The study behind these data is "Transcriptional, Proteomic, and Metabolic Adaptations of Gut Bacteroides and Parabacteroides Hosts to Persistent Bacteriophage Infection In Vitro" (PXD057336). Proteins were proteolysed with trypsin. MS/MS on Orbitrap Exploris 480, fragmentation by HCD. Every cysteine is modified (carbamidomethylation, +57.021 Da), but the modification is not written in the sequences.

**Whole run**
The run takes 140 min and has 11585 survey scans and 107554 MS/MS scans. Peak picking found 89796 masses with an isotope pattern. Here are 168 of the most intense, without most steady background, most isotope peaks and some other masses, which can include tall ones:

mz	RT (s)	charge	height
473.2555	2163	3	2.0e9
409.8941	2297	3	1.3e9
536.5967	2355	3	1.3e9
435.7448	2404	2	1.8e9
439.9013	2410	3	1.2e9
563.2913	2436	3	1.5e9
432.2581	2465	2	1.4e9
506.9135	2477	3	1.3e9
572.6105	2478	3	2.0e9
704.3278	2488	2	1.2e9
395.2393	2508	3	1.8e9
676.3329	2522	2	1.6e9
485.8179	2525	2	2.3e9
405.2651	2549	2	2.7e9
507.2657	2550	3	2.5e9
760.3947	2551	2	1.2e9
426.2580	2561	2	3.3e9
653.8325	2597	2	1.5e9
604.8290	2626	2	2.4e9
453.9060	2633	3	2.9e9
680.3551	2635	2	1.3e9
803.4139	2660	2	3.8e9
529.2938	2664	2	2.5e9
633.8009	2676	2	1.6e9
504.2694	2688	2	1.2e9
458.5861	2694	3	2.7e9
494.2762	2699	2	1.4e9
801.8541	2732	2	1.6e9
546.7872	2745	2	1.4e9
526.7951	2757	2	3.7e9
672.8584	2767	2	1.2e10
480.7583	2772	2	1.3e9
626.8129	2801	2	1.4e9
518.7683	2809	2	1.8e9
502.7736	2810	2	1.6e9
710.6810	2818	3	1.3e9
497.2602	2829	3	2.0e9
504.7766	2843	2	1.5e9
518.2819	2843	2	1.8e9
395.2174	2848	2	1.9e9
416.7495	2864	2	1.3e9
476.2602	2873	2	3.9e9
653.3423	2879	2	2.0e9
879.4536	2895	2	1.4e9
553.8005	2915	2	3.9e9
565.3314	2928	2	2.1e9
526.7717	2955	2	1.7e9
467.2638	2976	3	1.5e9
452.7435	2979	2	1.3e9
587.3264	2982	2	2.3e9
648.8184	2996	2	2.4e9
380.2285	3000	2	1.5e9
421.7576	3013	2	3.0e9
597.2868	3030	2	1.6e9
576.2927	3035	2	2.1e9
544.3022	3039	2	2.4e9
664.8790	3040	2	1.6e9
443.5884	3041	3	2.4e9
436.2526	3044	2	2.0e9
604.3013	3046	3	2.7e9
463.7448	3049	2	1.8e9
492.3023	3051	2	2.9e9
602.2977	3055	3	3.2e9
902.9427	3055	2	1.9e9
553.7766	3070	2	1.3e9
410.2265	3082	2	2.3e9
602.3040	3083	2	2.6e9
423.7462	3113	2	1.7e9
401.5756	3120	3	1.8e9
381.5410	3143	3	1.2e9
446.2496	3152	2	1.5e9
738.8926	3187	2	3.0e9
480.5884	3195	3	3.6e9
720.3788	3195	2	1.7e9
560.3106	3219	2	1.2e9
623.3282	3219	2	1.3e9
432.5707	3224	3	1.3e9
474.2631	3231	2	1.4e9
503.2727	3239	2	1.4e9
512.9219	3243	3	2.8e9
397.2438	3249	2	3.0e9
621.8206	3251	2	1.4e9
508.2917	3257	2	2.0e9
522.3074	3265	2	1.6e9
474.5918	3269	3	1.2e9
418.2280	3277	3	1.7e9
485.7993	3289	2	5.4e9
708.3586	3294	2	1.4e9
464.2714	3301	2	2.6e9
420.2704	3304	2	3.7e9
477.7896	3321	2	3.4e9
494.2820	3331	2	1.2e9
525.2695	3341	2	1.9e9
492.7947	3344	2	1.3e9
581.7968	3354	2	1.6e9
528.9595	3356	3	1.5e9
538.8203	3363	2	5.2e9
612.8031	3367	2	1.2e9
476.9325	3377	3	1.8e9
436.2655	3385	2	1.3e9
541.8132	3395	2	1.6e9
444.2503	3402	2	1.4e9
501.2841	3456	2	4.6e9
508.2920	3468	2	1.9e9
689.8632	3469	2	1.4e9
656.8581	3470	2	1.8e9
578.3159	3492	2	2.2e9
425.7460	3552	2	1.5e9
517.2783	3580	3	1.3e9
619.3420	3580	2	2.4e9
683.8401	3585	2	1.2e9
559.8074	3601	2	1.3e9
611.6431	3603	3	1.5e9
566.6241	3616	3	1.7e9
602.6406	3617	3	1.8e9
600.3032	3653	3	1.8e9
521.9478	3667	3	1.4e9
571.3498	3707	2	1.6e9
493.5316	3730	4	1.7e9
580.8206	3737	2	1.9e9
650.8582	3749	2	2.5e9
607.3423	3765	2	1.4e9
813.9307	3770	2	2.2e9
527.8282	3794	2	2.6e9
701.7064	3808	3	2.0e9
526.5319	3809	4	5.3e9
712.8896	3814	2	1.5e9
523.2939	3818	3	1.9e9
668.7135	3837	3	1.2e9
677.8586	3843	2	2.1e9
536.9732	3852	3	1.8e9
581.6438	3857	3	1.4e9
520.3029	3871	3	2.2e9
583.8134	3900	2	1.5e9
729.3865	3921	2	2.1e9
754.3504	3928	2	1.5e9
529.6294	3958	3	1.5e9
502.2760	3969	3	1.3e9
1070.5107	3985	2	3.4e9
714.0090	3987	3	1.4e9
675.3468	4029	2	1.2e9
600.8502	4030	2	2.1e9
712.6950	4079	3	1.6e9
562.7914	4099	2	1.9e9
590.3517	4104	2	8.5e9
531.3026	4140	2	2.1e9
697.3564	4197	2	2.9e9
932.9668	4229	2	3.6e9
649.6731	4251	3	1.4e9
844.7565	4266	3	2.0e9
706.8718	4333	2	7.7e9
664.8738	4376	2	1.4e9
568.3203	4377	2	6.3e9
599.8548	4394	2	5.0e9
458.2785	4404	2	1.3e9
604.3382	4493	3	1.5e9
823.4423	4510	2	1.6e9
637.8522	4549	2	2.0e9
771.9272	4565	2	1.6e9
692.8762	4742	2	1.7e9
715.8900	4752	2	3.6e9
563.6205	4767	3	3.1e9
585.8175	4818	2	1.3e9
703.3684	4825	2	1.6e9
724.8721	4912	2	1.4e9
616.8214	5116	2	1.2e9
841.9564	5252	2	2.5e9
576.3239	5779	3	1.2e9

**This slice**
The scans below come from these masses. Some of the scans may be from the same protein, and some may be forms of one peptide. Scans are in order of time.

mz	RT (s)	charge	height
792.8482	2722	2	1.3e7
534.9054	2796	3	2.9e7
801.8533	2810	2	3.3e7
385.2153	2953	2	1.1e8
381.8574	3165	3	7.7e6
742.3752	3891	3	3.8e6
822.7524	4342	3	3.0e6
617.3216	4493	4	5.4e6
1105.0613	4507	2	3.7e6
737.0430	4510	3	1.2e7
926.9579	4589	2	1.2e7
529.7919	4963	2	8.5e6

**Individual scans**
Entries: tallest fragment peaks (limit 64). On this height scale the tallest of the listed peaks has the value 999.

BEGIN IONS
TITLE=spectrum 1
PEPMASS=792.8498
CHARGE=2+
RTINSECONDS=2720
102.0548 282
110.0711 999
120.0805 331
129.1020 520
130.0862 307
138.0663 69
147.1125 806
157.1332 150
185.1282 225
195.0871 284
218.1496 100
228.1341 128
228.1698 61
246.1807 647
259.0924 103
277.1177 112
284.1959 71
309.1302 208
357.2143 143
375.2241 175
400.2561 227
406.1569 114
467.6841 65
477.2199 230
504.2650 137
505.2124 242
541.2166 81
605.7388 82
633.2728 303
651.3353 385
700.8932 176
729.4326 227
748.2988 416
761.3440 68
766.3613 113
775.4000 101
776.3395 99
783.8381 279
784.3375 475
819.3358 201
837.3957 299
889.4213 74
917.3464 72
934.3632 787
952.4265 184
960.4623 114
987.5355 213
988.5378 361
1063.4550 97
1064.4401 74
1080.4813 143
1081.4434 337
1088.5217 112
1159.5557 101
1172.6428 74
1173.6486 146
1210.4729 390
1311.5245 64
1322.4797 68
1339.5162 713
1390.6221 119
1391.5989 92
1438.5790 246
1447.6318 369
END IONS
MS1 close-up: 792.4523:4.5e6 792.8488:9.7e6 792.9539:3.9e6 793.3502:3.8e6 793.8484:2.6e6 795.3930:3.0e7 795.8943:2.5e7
Annotated peaks: {"E immonium": 102.0548, "H immonium": 110.0711, "F immonium": 120.0805, "y1-H2O": 129.1020, "y1-NH3": 130.0862, "y1": 147.1125, "b2": 195.0871, "VQ internal": 228.1341, "y2-H2O": 228.1698, "y2": 246.1807, "EE internal": 259.0924, "FE internal": 277.1177, "y3-H2O": 357.2143, "y3": 375.2241, "FEE internal": 406.1569, "b9++": 467.6841, "a5": 477.2199, "y4": 504.2650, "b5": 505.2124, "b10++": 541.2166, "b11++": 605.7388, "b6": 633.2728, "y5": 651.3353, "b7": 748.2988, "y6": 766.3613, "prec-H2O++": 783.8381, "prec-NH3++": 784.3375, "b8": 819.3358, "y7": 837.3957, "b9": 934.3632, "y8": 952.4265, "y9-NH3": 1063.4550, "y9": 1080.4813, "b11": 1210.4729, "a12": 1311.5245, "b12-NH3": 1322.4797, "b12": 1339.5162, "b13": 1438.5790, "y13": 1447.6318}
Proposed peptide: HGD(-18.01)NVQDADFEEVK [85%]
Protein: Chaperone protein DnaK (dnaK, A0A6N2W131, Bacteroides intestinalis)

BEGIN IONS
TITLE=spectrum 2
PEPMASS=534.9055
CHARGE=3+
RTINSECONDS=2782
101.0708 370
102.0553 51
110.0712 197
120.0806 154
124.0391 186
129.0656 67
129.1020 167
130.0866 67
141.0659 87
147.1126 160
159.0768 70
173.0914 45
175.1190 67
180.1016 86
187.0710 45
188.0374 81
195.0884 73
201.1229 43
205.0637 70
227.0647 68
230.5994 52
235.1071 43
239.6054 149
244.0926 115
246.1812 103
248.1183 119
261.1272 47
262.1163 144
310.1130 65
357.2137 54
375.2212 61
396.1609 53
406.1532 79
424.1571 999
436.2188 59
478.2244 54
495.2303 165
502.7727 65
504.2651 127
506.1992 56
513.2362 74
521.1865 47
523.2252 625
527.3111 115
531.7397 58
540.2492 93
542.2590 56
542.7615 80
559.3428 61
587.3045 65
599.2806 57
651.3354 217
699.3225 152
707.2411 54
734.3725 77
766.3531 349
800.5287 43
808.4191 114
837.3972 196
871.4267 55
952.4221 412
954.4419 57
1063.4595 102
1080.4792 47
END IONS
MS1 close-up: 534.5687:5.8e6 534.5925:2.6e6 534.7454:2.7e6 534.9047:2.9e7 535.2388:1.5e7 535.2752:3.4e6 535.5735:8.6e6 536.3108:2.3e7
Relative to scan 1, the neutral mass is about 18.01 Da heavier. Recurring here: scan 1's y2, y3, y4, y5, y6, y7, y8 and y9. Shifted by that mass: that scan's b5 to 523.2252.
Annotated peaks: {"Q immonium": 101.0708, "E immonium": 102.0553, "H immonium": 110.0712, "F immonium": 120.0806, "y1-H2O": 129.1020, "y1-NH3": 130.0866, "y1": 147.1126, "DA-CO internal": 159.0768, "DA internal": 187.0710, "b2": 195.0884, "QD internal": 244.0926, "y2": 246.1812, "b5++": 262.1163, "b3": 310.1130, "y3-H2O": 357.2137, "y3": 375.2212, "a4": 396.1609, "b4": 424.1571, "a5": 495.2303, "y4": 504.2651, "b5-NH3": 506.1992, "DFEE internal": 521.1865, "b5": 523.2252, "y9-H2O++": 531.7397, "y5": 651.3354, "y6": 766.3531, "y7": 837.3972, "y8": 952.4221, "y9-NH3": 1063.4595, "y9": 1080.4792}
Proposed peptide: HGDNVQDADFEEVK [99%]
Protein: Chaperone protein DnaK (dnaK, A0A6N2W131, Bacteroides intestinalis)

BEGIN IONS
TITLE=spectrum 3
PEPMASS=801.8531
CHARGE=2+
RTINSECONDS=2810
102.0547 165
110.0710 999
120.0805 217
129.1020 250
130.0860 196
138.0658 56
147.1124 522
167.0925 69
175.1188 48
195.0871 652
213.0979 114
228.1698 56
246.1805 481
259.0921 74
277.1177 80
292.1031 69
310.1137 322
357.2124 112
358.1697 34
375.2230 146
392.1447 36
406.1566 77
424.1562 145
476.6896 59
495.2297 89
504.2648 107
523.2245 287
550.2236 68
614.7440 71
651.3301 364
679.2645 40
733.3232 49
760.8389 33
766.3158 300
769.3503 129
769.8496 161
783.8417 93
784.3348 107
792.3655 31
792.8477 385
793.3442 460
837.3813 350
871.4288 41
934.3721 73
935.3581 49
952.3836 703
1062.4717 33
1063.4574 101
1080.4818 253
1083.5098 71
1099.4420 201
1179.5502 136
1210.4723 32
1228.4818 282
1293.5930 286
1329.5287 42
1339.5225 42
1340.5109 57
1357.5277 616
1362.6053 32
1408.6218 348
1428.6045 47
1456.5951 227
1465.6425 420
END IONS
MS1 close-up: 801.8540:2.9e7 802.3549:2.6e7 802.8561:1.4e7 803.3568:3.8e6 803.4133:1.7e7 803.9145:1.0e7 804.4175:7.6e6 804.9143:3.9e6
The same neutral mass as scan 2, in a different charge state and at about the same time. Recurring here: that scan's b4, b5, y1, y2, y3, y4, y5 and y9.
Annotated peaks: {"E immonium": 102.0547, "H immonium": 110.0710, "F immonium": 120.0805, "y1-H2O": 129.1020, "y1-NH3": 130.0860, "y1": 147.1124, "a2": 167.0925, "b2": 195.0871, "y2-H2O": 228.1698, "y2": 246.1805, "EE internal": 259.0921, "FE internal": 277.1177, "b3-H2O": 292.1031, "b3": 310.1137, "y3-H2O": 357.2124, "y3": 375.2230, "DFE internal": 392.1447, "FEE internal": 406.1566, "b4": 424.1562, "b9++": 476.6896, "a5": 495.2297, "y4": 504.2648, "b5": 523.2245, "b10++": 550.2236, "b11++": 614.7440, "y5": 651.3301, "b12++": 679.2645, "y13++": 733.3232, "b7": 766.3158, "prec-H2O++": 792.8477, "prec-NH3++": 793.3442, "y9-H2O": 1062.4717, "y9-NH3": 1063.4574, "y9": 1080.4818, "b10": 1099.4420, "y10": 1179.5502, "b11-H2O": 1210.4723, "b11": 1228.4818, "y11": 1293.5930, "a12": 1329.5287, "b12-H2O": 1339.5225, "b12-NH3": 1340.5109, "b12": 1357.5277, "y12": 1408.6218, "a13": 1428.6045, "b13": 1456.5951, "y13": 1465.6425}
Proposed peptide: HGDNVQDADFEEVK [99%]
Protein: Chaperone protein DnaK (dnaK, A0A6N2W131, Bacteroides intestinalis)

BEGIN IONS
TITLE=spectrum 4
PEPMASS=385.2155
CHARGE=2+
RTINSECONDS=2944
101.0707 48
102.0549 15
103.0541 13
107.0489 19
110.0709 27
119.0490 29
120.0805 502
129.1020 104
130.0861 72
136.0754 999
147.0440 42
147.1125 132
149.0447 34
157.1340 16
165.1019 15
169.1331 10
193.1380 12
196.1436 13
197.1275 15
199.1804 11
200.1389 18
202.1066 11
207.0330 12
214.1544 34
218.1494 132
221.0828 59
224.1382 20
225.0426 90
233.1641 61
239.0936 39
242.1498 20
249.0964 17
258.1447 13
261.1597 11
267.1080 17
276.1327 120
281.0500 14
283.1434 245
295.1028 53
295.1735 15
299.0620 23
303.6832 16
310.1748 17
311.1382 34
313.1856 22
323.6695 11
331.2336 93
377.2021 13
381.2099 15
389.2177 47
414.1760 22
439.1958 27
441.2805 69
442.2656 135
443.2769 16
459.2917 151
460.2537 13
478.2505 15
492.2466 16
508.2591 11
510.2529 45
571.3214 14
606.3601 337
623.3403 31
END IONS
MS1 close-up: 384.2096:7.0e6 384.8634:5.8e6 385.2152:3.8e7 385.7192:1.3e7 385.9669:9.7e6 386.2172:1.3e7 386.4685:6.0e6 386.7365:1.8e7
Annotated peaks: none made
Proposed peptide: unknown

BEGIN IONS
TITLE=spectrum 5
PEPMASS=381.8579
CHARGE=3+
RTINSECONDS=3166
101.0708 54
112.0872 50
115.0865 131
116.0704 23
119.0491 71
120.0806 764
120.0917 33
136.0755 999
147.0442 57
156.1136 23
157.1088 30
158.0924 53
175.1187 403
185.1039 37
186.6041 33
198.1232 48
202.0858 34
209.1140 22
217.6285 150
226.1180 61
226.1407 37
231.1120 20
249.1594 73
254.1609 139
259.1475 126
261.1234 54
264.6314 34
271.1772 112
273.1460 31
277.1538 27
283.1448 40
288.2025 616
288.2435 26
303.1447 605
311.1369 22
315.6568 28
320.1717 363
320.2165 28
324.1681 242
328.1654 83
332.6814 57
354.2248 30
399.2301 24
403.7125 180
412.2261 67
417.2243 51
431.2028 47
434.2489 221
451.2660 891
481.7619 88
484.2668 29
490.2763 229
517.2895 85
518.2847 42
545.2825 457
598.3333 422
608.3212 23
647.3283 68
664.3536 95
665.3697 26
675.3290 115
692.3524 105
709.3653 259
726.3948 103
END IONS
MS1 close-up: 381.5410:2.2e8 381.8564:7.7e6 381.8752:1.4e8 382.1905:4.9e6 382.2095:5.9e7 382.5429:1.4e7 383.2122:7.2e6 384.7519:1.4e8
Annotated peaks: none made
Proposed peptide: no peptide assigned
Seems to contain ions of: YRPQFYLR, charge 3, m/z 381.54; its peaks: y1 175.1187, y2 288.2025, b2 320.1717, b3 417.2243, y3 451.2660, b4 545.2825, y4 598.3333, b5 692.3524, y5 726.3948

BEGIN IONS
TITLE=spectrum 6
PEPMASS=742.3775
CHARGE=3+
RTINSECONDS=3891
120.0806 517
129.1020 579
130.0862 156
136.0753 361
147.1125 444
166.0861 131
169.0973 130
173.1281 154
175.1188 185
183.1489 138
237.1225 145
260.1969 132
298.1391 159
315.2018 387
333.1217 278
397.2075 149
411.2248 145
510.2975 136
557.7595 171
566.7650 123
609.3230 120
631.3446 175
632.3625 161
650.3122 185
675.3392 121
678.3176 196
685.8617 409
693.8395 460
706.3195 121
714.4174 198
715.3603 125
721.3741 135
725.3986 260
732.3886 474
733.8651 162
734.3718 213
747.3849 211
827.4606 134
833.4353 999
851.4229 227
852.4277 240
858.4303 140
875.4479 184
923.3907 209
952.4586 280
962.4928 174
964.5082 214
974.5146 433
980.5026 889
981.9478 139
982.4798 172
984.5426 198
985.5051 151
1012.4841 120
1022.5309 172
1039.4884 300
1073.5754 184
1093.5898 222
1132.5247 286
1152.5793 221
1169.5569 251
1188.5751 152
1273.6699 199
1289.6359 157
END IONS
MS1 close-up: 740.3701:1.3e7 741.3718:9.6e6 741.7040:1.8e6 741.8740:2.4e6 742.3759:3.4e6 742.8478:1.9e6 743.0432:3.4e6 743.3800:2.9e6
Annotated peaks: {"F immonium": 120.0806, "y1-H2O": 129.1020, "y1-NH3": 130.0862, "y1": 147.1125, "y2": 260.1969, "b10-H2O++": 557.7595, "b10++": 566.7650, "y5": 631.3446, "y6-NH3": 715.3603, "y6": 732.3886, "y7": 833.4353, "y8-H2O": 962.4928, "y8": 980.5026, "y9": 1093.5898, "b10": 1132.5247}
Proposed peptide: IDKLNQADSM(+15.99)IFTTENQLK [90%]
Protein: Chaperone protein DnaK (dnaK, A0A6N2W131, Bacteroides intestinalis)

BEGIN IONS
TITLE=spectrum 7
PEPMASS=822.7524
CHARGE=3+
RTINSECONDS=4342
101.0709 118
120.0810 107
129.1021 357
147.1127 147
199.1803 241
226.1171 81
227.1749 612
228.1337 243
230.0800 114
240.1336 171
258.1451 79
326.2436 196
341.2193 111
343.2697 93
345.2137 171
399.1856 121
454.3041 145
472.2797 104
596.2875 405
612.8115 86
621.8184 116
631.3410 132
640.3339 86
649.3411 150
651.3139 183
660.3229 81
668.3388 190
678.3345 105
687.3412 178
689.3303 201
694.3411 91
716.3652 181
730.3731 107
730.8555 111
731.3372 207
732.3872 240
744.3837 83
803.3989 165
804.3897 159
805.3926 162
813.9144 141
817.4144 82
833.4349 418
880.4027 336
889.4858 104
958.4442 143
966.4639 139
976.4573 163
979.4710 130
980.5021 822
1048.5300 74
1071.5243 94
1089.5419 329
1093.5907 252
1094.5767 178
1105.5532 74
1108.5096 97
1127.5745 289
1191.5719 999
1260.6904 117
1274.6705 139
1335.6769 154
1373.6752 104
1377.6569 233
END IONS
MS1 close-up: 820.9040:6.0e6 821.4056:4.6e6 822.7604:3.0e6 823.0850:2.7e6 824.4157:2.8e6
Against scan 6, this peptide measures about 241.12 Da heavier. Shared peaks include that scan's y1, y5, y6, y7, y8 and y9. Moved by the same mass, divided by the ion's charge: that scan's b10 to 1373.6752 (b12 here), b10++ to 687.3412 (b12++ here).
Annotated peaks: {"Q immonium": 101.0709, "F immonium": 120.0810, "y1-H2O": 129.1021, "y1": 147.1127, "b2-H2O": 240.1336, "b2": 258.1451, "y10++": 612.8115, "b11++": 621.8184, "y5": 631.3410, "b12-H2O++": 678.3345, "b12++": 687.3412, "y6": 732.3872, "y14-H2O++": 804.3897, "b14++": 817.4144, "y7": 833.4349, "y8": 980.5021, "y18++": 1048.5300, "y9": 1093.5907, "b12": 1373.6752}
Proposed peptide: EKIDKLNQADSMIFTTENQLK [90%]
Protein: Chaperone protein DnaK (dnaK, A0A6N2W131, Bacteroides intestinalis)
Likely co-fragmented peptide: KDGTEVSSATLPTAEVGESFDPTK, charge 3, m/z 822.74; its peaks: y3 345.2137, y6 694.3411, y8 880.4027, b10 976.4573, y9 979.4710, b11 1089.5419, y10 1108.5096, y13 1377.6569

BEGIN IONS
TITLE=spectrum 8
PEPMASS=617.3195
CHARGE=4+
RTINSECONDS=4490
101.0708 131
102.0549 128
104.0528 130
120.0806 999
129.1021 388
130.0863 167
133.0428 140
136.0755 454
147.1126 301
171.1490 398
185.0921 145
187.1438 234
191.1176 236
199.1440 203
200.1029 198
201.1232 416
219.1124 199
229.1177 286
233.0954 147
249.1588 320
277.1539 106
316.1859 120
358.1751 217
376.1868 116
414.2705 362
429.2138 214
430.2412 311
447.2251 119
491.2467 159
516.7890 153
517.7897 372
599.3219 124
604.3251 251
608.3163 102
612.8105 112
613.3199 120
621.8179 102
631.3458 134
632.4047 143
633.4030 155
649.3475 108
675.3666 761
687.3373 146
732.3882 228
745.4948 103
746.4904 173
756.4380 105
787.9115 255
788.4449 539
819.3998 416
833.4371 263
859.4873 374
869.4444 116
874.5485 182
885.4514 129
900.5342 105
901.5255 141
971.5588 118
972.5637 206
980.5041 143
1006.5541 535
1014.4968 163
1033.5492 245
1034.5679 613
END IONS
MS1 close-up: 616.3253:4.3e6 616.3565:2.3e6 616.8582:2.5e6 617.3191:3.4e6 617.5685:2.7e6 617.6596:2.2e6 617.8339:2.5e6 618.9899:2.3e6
Same neutral mass as scan 7, at another charge, but 2 min later. The peaks in common include scan 7's b11++, b12++, y1, y5, y6, y7, y8 and y10++.
Annotated peaks: {"Q immonium": 101.0708, "a1": 102.0549, "M immonium": 104.0528, "F immonium": 120.0806, "y1-H2O": 129.1021, "y1-NH3": 130.0863, "y1": 147.1126, "y10++": 612.8105, "b11++": 621.8179, "y5": 631.3458, "b12++": 687.3373, "y6": 732.3882, "y7": 833.4371, "y8": 980.5041}
Proposed peptide: EKIDKLNQADSMIFTTENQLK [90%]
Protein: Chaperone protein DnaK (dnaK, A0A6N2W131, Bacteroides intestinalis)

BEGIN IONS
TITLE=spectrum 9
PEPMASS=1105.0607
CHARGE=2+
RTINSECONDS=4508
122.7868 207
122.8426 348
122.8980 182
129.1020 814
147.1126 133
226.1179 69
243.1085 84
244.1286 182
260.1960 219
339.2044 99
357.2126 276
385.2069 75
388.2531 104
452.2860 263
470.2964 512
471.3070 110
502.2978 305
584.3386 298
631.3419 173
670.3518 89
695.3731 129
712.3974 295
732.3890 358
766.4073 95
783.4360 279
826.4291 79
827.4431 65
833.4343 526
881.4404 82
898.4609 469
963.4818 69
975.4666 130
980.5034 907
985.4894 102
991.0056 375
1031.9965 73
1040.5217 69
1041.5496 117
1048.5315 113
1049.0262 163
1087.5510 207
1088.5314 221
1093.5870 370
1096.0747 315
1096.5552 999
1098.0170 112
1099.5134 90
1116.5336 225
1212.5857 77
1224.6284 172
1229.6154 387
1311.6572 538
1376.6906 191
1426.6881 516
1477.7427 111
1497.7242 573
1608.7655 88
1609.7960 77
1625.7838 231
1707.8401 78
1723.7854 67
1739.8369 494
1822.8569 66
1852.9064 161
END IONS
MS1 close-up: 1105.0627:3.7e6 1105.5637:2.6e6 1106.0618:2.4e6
Against scan 6, this peptide measures about 16.00 Da lighter. The peaks in common include scan 6's y1, y2, y5, y6, y7, y8 and y9. Moved by the same mass: scan 6's b10 to 1116.5336.
Annotated peaks: {"y1-H2O": 129.1020, "y1": 147.1126, "NQ internal": 243.1085, "DK internal": 244.1286, "y2": 260.1960, "b3-H2O": 339.2044, "b3": 357.2126, "y3": 388.2531, "b4-H2O": 452.2860, "b4": 470.2964, "y4": 502.2978, "b5": 584.3386, "y5": 631.3419, "b6-NH3": 695.3731, "b6": 712.3974, "y6": 732.3890, "b7-NH3": 766.4073, "b7": 783.4360, "y7": 833.4343, "b8-NH3": 881.4404, "b8": 898.4609, "y8-NH3": 963.4818, "b17++": 975.4666, "y8": 980.5034, "b9": 985.4894, "y17++": 991.0056, "y9": 1093.5870, "prec-NH3++": 1096.5552, "b10-NH3": 1099.5134, "b10": 1116.5336, "b11-NH3": 1212.5857, "y10": 1224.6284, "b11": 1229.6154, "y11": 1311.6572, "b12": 1376.6906, "y12": 1426.6881, "b13": 1477.7427, "y13": 1497.7242, "y14-NH3": 1608.7655, "y14": 1625.7838, "y15": 1739.8369, "y16": 1852.9064}
Proposed peptide: IDKLNQADSMIFTTENQLK [99%]
Protein: Chaperone protein DnaK (dnaK, A0A6N2W131, Bacteroides intestinalis)

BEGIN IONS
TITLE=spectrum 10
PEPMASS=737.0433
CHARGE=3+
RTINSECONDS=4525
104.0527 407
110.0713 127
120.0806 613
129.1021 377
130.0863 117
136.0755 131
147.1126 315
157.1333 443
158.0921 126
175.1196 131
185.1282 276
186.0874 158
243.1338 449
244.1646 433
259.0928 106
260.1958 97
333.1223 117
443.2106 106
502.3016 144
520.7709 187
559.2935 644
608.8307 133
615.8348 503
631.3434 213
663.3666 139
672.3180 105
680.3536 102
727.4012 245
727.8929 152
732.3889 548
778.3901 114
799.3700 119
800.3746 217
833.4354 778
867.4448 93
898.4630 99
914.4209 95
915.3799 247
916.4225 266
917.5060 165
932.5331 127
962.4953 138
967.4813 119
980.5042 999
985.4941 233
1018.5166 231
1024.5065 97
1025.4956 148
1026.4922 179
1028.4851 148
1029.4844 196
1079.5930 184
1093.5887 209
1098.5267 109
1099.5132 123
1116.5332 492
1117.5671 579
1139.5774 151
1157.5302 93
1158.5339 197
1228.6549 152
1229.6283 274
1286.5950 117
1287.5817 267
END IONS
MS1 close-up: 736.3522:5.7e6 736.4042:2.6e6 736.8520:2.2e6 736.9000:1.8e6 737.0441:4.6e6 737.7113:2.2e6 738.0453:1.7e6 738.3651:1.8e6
The same neutral mass as scan 9, in a different charge state and at about the same time. Shared peaks include that scan's y1, y2, y4, y5, y6, y7, y8 and y9.
Annotated peaks: {"M immonium": 104.0527, "F immonium": 120.0806, "y1-H2O": 129.1021, "y1-NH3": 130.0863, "y1": 147.1126, "y2": 260.1958, "y4": 502.3016, "y5": 631.3434, "y6": 732.3889, "y7": 833.4354, "b8": 898.4630, "y8-H2O": 962.4953, "b9-H2O": 967.4813, "y8": 980.5042, "b9": 985.4941, "y9": 1093.5887, "b10-H2O": 1098.5267, "b10-NH3": 1099.5132, "b10": 1116.5332, "b11": 1229.6283}
Proposed peptide: IDKLNQADSMIFTTENQLK [99%]
Protein: Chaperone protein DnaK (dnaK, A0A6N2W131, Bacteroides intestinalis)

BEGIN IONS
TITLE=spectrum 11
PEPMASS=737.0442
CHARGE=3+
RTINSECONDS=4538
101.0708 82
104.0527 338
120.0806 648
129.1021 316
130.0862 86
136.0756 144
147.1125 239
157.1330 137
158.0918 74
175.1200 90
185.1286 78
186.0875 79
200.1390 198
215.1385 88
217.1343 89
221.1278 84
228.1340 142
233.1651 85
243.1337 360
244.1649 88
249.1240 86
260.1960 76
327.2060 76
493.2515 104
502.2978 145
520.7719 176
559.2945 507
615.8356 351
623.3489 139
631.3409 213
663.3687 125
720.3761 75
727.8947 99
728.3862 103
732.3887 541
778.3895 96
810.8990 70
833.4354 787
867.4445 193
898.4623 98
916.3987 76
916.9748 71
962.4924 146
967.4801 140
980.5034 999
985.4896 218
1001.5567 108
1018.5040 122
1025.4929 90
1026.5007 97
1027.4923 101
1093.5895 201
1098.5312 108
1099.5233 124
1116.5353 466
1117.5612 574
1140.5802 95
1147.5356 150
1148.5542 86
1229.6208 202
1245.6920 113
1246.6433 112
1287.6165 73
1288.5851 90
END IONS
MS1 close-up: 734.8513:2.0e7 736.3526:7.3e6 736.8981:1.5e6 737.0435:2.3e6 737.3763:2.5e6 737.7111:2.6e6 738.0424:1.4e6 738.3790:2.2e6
Same precursor as scan 10 and at about the same time. Shared peaks include that scan's y1, y2, y4, y5, y6, y7, y8 and y9.
Annotated peaks: {"Q immonium": 101.0708, "M immonium": 104.0527, "F immonium": 120.0806, "y1-H2O": 129.1021, "y1-NH3": 130.0862, "y1": 147.1125, "LN-CO internal": 200.1390, "FT-CO internal": 221.1278, "LN internal": 228.1340, "FT internal": 249.1240, "y2": 260.1960, "b9++": 493.2515, "y4": 502.2978, "y5": 631.3409, "y6": 732.3887, "y7": 833.4354, "b8": 898.4623, "y8-H2O": 962.4924, "b9-H2O": 967.4801, "y8": 980.5034, "b9": 985.4896, "y9": 1093.5895, "b10-H2O": 1098.5312, "b10": 1116.5353, "b11": 1229.6208}
Proposed peptide: IDKLNQADSMIFTTENQLK [99%]
Protein: Chaperone protein DnaK (dnaK, A0A6N2W131, Bacteroides intestinalis)

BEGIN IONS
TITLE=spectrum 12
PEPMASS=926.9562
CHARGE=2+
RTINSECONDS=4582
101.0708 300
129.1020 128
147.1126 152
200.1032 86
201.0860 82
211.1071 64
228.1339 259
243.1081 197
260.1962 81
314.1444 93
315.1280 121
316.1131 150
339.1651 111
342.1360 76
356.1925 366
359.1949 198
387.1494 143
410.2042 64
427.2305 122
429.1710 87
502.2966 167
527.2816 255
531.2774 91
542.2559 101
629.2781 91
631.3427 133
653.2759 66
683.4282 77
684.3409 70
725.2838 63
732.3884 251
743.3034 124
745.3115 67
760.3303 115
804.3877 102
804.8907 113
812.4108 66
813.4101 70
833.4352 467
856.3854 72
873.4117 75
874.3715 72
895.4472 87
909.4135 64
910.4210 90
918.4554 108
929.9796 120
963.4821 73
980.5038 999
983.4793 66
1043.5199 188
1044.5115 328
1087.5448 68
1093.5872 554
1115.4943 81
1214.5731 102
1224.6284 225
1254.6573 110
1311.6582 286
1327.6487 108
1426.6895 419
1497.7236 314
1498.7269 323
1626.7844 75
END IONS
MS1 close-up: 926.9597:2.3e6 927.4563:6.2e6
Compared with scan 9, this peptide measures about 356.21 Da lighter. Shared peaks include that scan's y6, y7, y8, y9, y10, y11, y12 and y13. Moved by the same mass: scan 9's b5 to 228.1339 (b2 here), b6 to 356.1925 (b3 here), b7 to 427.2305 (b4 here), b8 to 542.2559 (b5 here), b10 to 760.3303 (b7 here).
Annotated peaks: {"Q immonium": 101.0708, "y1-H2O": 129.1020, "y1": 147.1126, "QA internal": 200.1032, "b2-NH3": 211.1071, "b2": 228.1339, "NQ internal": 243.1081, "y2": 260.1962, "NQA internal": 314.1444, "QAD internal": 315.1280, "b3-NH3": 339.1651, "b3": 356.1925, "b4-NH3": 410.2042, "b4": 427.2305, "NQAD internal": 429.1710, "y4": 502.2966, "b5": 542.2559, "y5": 631.3427, "y6": 732.3884, "b7-NH3": 743.3034, "b7": 760.3303, "y14-H2O++": 804.3877, "y14-H2O++ isotope": 804.8907, "y7": 833.4352, "b8-NH3": 856.3854, "b8": 873.4117, "y8-NH3": 963.4821, "y8": 980.5038, "y9": 1093.5872, "y10": 1224.6284, "y11": 1311.6582, "y12": 1426.6895, "y13": 1497.7236, "y13 isotope": 1498.7269}
Proposed peptide: LNQADSMIFTTENQLK [99%]
Protein: Chaperone protein DnaK (dnaK, A0A6N2W131, Bacteroides intestinalis)

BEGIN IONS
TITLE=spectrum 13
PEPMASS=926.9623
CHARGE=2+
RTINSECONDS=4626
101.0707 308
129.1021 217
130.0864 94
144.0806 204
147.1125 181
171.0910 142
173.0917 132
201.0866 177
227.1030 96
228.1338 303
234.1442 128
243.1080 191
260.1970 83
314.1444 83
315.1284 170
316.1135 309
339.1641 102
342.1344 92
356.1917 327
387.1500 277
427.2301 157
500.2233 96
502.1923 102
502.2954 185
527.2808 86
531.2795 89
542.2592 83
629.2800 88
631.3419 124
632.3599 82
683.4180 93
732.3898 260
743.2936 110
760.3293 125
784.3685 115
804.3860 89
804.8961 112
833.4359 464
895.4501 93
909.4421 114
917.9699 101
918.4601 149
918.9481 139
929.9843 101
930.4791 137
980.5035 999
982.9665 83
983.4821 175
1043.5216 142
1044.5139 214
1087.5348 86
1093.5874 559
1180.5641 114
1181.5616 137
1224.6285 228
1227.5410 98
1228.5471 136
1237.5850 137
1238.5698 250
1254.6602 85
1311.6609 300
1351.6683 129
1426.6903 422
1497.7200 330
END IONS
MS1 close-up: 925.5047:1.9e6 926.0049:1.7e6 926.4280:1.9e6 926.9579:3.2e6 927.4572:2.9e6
Same precursor as scan 12. The peaks in common include scan 12's y6, y7, y8, y9, y10, y11, y12 and y13.
Annotated peaks: {"Q immonium": 101.0707, "y1-H2O": 129.1021, "y1-NH3": 130.0864, "y1": 147.1125, "b2": 228.1338, "NQ internal": 243.1080, "y2": 260.1970, "NQA internal": 314.1444, "QAD internal": 315.1284, "b3-NH3": 339.1641, "b3": 356.1917, "b4": 427.2301, "y4": 502.2954, "b5": 542.2592, "y5": 631.3419, "y6": 732.3898, "b7": 760.3293, "y14-H2O++": 804.3860, "y7": 833.4359, "y8": 980.5035, "y9": 1093.5874, "y10": 1224.6285, "y11": 1311.6609, "y12": 1426.6903, "y13": 1497.7200}
Proposed peptide: LNQADSMIFTTENQLK [99%]
Protein: Chaperone protein DnaK (dnaK, A0A6N2W131, Bacteroides intestinalis)

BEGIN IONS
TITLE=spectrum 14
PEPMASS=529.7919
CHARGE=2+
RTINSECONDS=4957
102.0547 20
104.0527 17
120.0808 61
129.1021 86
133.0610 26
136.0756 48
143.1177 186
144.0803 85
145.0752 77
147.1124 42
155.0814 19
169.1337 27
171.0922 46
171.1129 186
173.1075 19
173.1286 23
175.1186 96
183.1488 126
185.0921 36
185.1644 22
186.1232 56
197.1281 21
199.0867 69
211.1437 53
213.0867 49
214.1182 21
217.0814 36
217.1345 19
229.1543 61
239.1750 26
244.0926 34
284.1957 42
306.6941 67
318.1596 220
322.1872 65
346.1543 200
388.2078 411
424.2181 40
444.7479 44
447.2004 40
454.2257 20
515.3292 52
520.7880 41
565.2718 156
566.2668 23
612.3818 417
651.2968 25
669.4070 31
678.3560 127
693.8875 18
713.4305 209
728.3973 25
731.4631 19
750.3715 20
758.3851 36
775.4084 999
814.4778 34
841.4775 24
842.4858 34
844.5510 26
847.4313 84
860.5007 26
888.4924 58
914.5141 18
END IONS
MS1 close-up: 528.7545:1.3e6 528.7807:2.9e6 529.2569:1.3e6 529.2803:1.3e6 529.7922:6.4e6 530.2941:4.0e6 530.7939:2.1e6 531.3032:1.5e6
Annotated peaks: none made
Proposed peptide: no reliable match

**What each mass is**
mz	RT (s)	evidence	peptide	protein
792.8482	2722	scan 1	HGD(-18.01)NVQDADFEEVK	dnaK
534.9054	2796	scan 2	HGDNVQDADFEEVK	dnaK
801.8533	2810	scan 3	HGDNVQDADFEEVK	dnaK
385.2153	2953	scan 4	not assigned	-
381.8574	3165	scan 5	not assigned	-
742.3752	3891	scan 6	IDKLNQADSM(+15.99)IFTTENQLK	dnaK
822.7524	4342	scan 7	EKIDKLNQADSMIFTTENQLK	dnaK
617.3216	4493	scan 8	EKIDKLNQADSMIFTTENQLK	dnaK
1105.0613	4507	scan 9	IDKLNQADSMIFTTENQLK	dnaK
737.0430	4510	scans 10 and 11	IDKLNQADSMIFTTENQLK	dnaK
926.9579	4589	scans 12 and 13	LNQADSMIFTTENQLK	dnaK
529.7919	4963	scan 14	not assigned	-

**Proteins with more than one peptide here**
- Scans 1, 2, 3, 6, 7, 8, 9, 10, 11, 12 and 13: 4 peptides of Chaperone protein DnaK (dnaK, A0A6N2W131, Bacteroides intestinalis). These scans cover residues 525-545 and 626-639 of its 639 residues.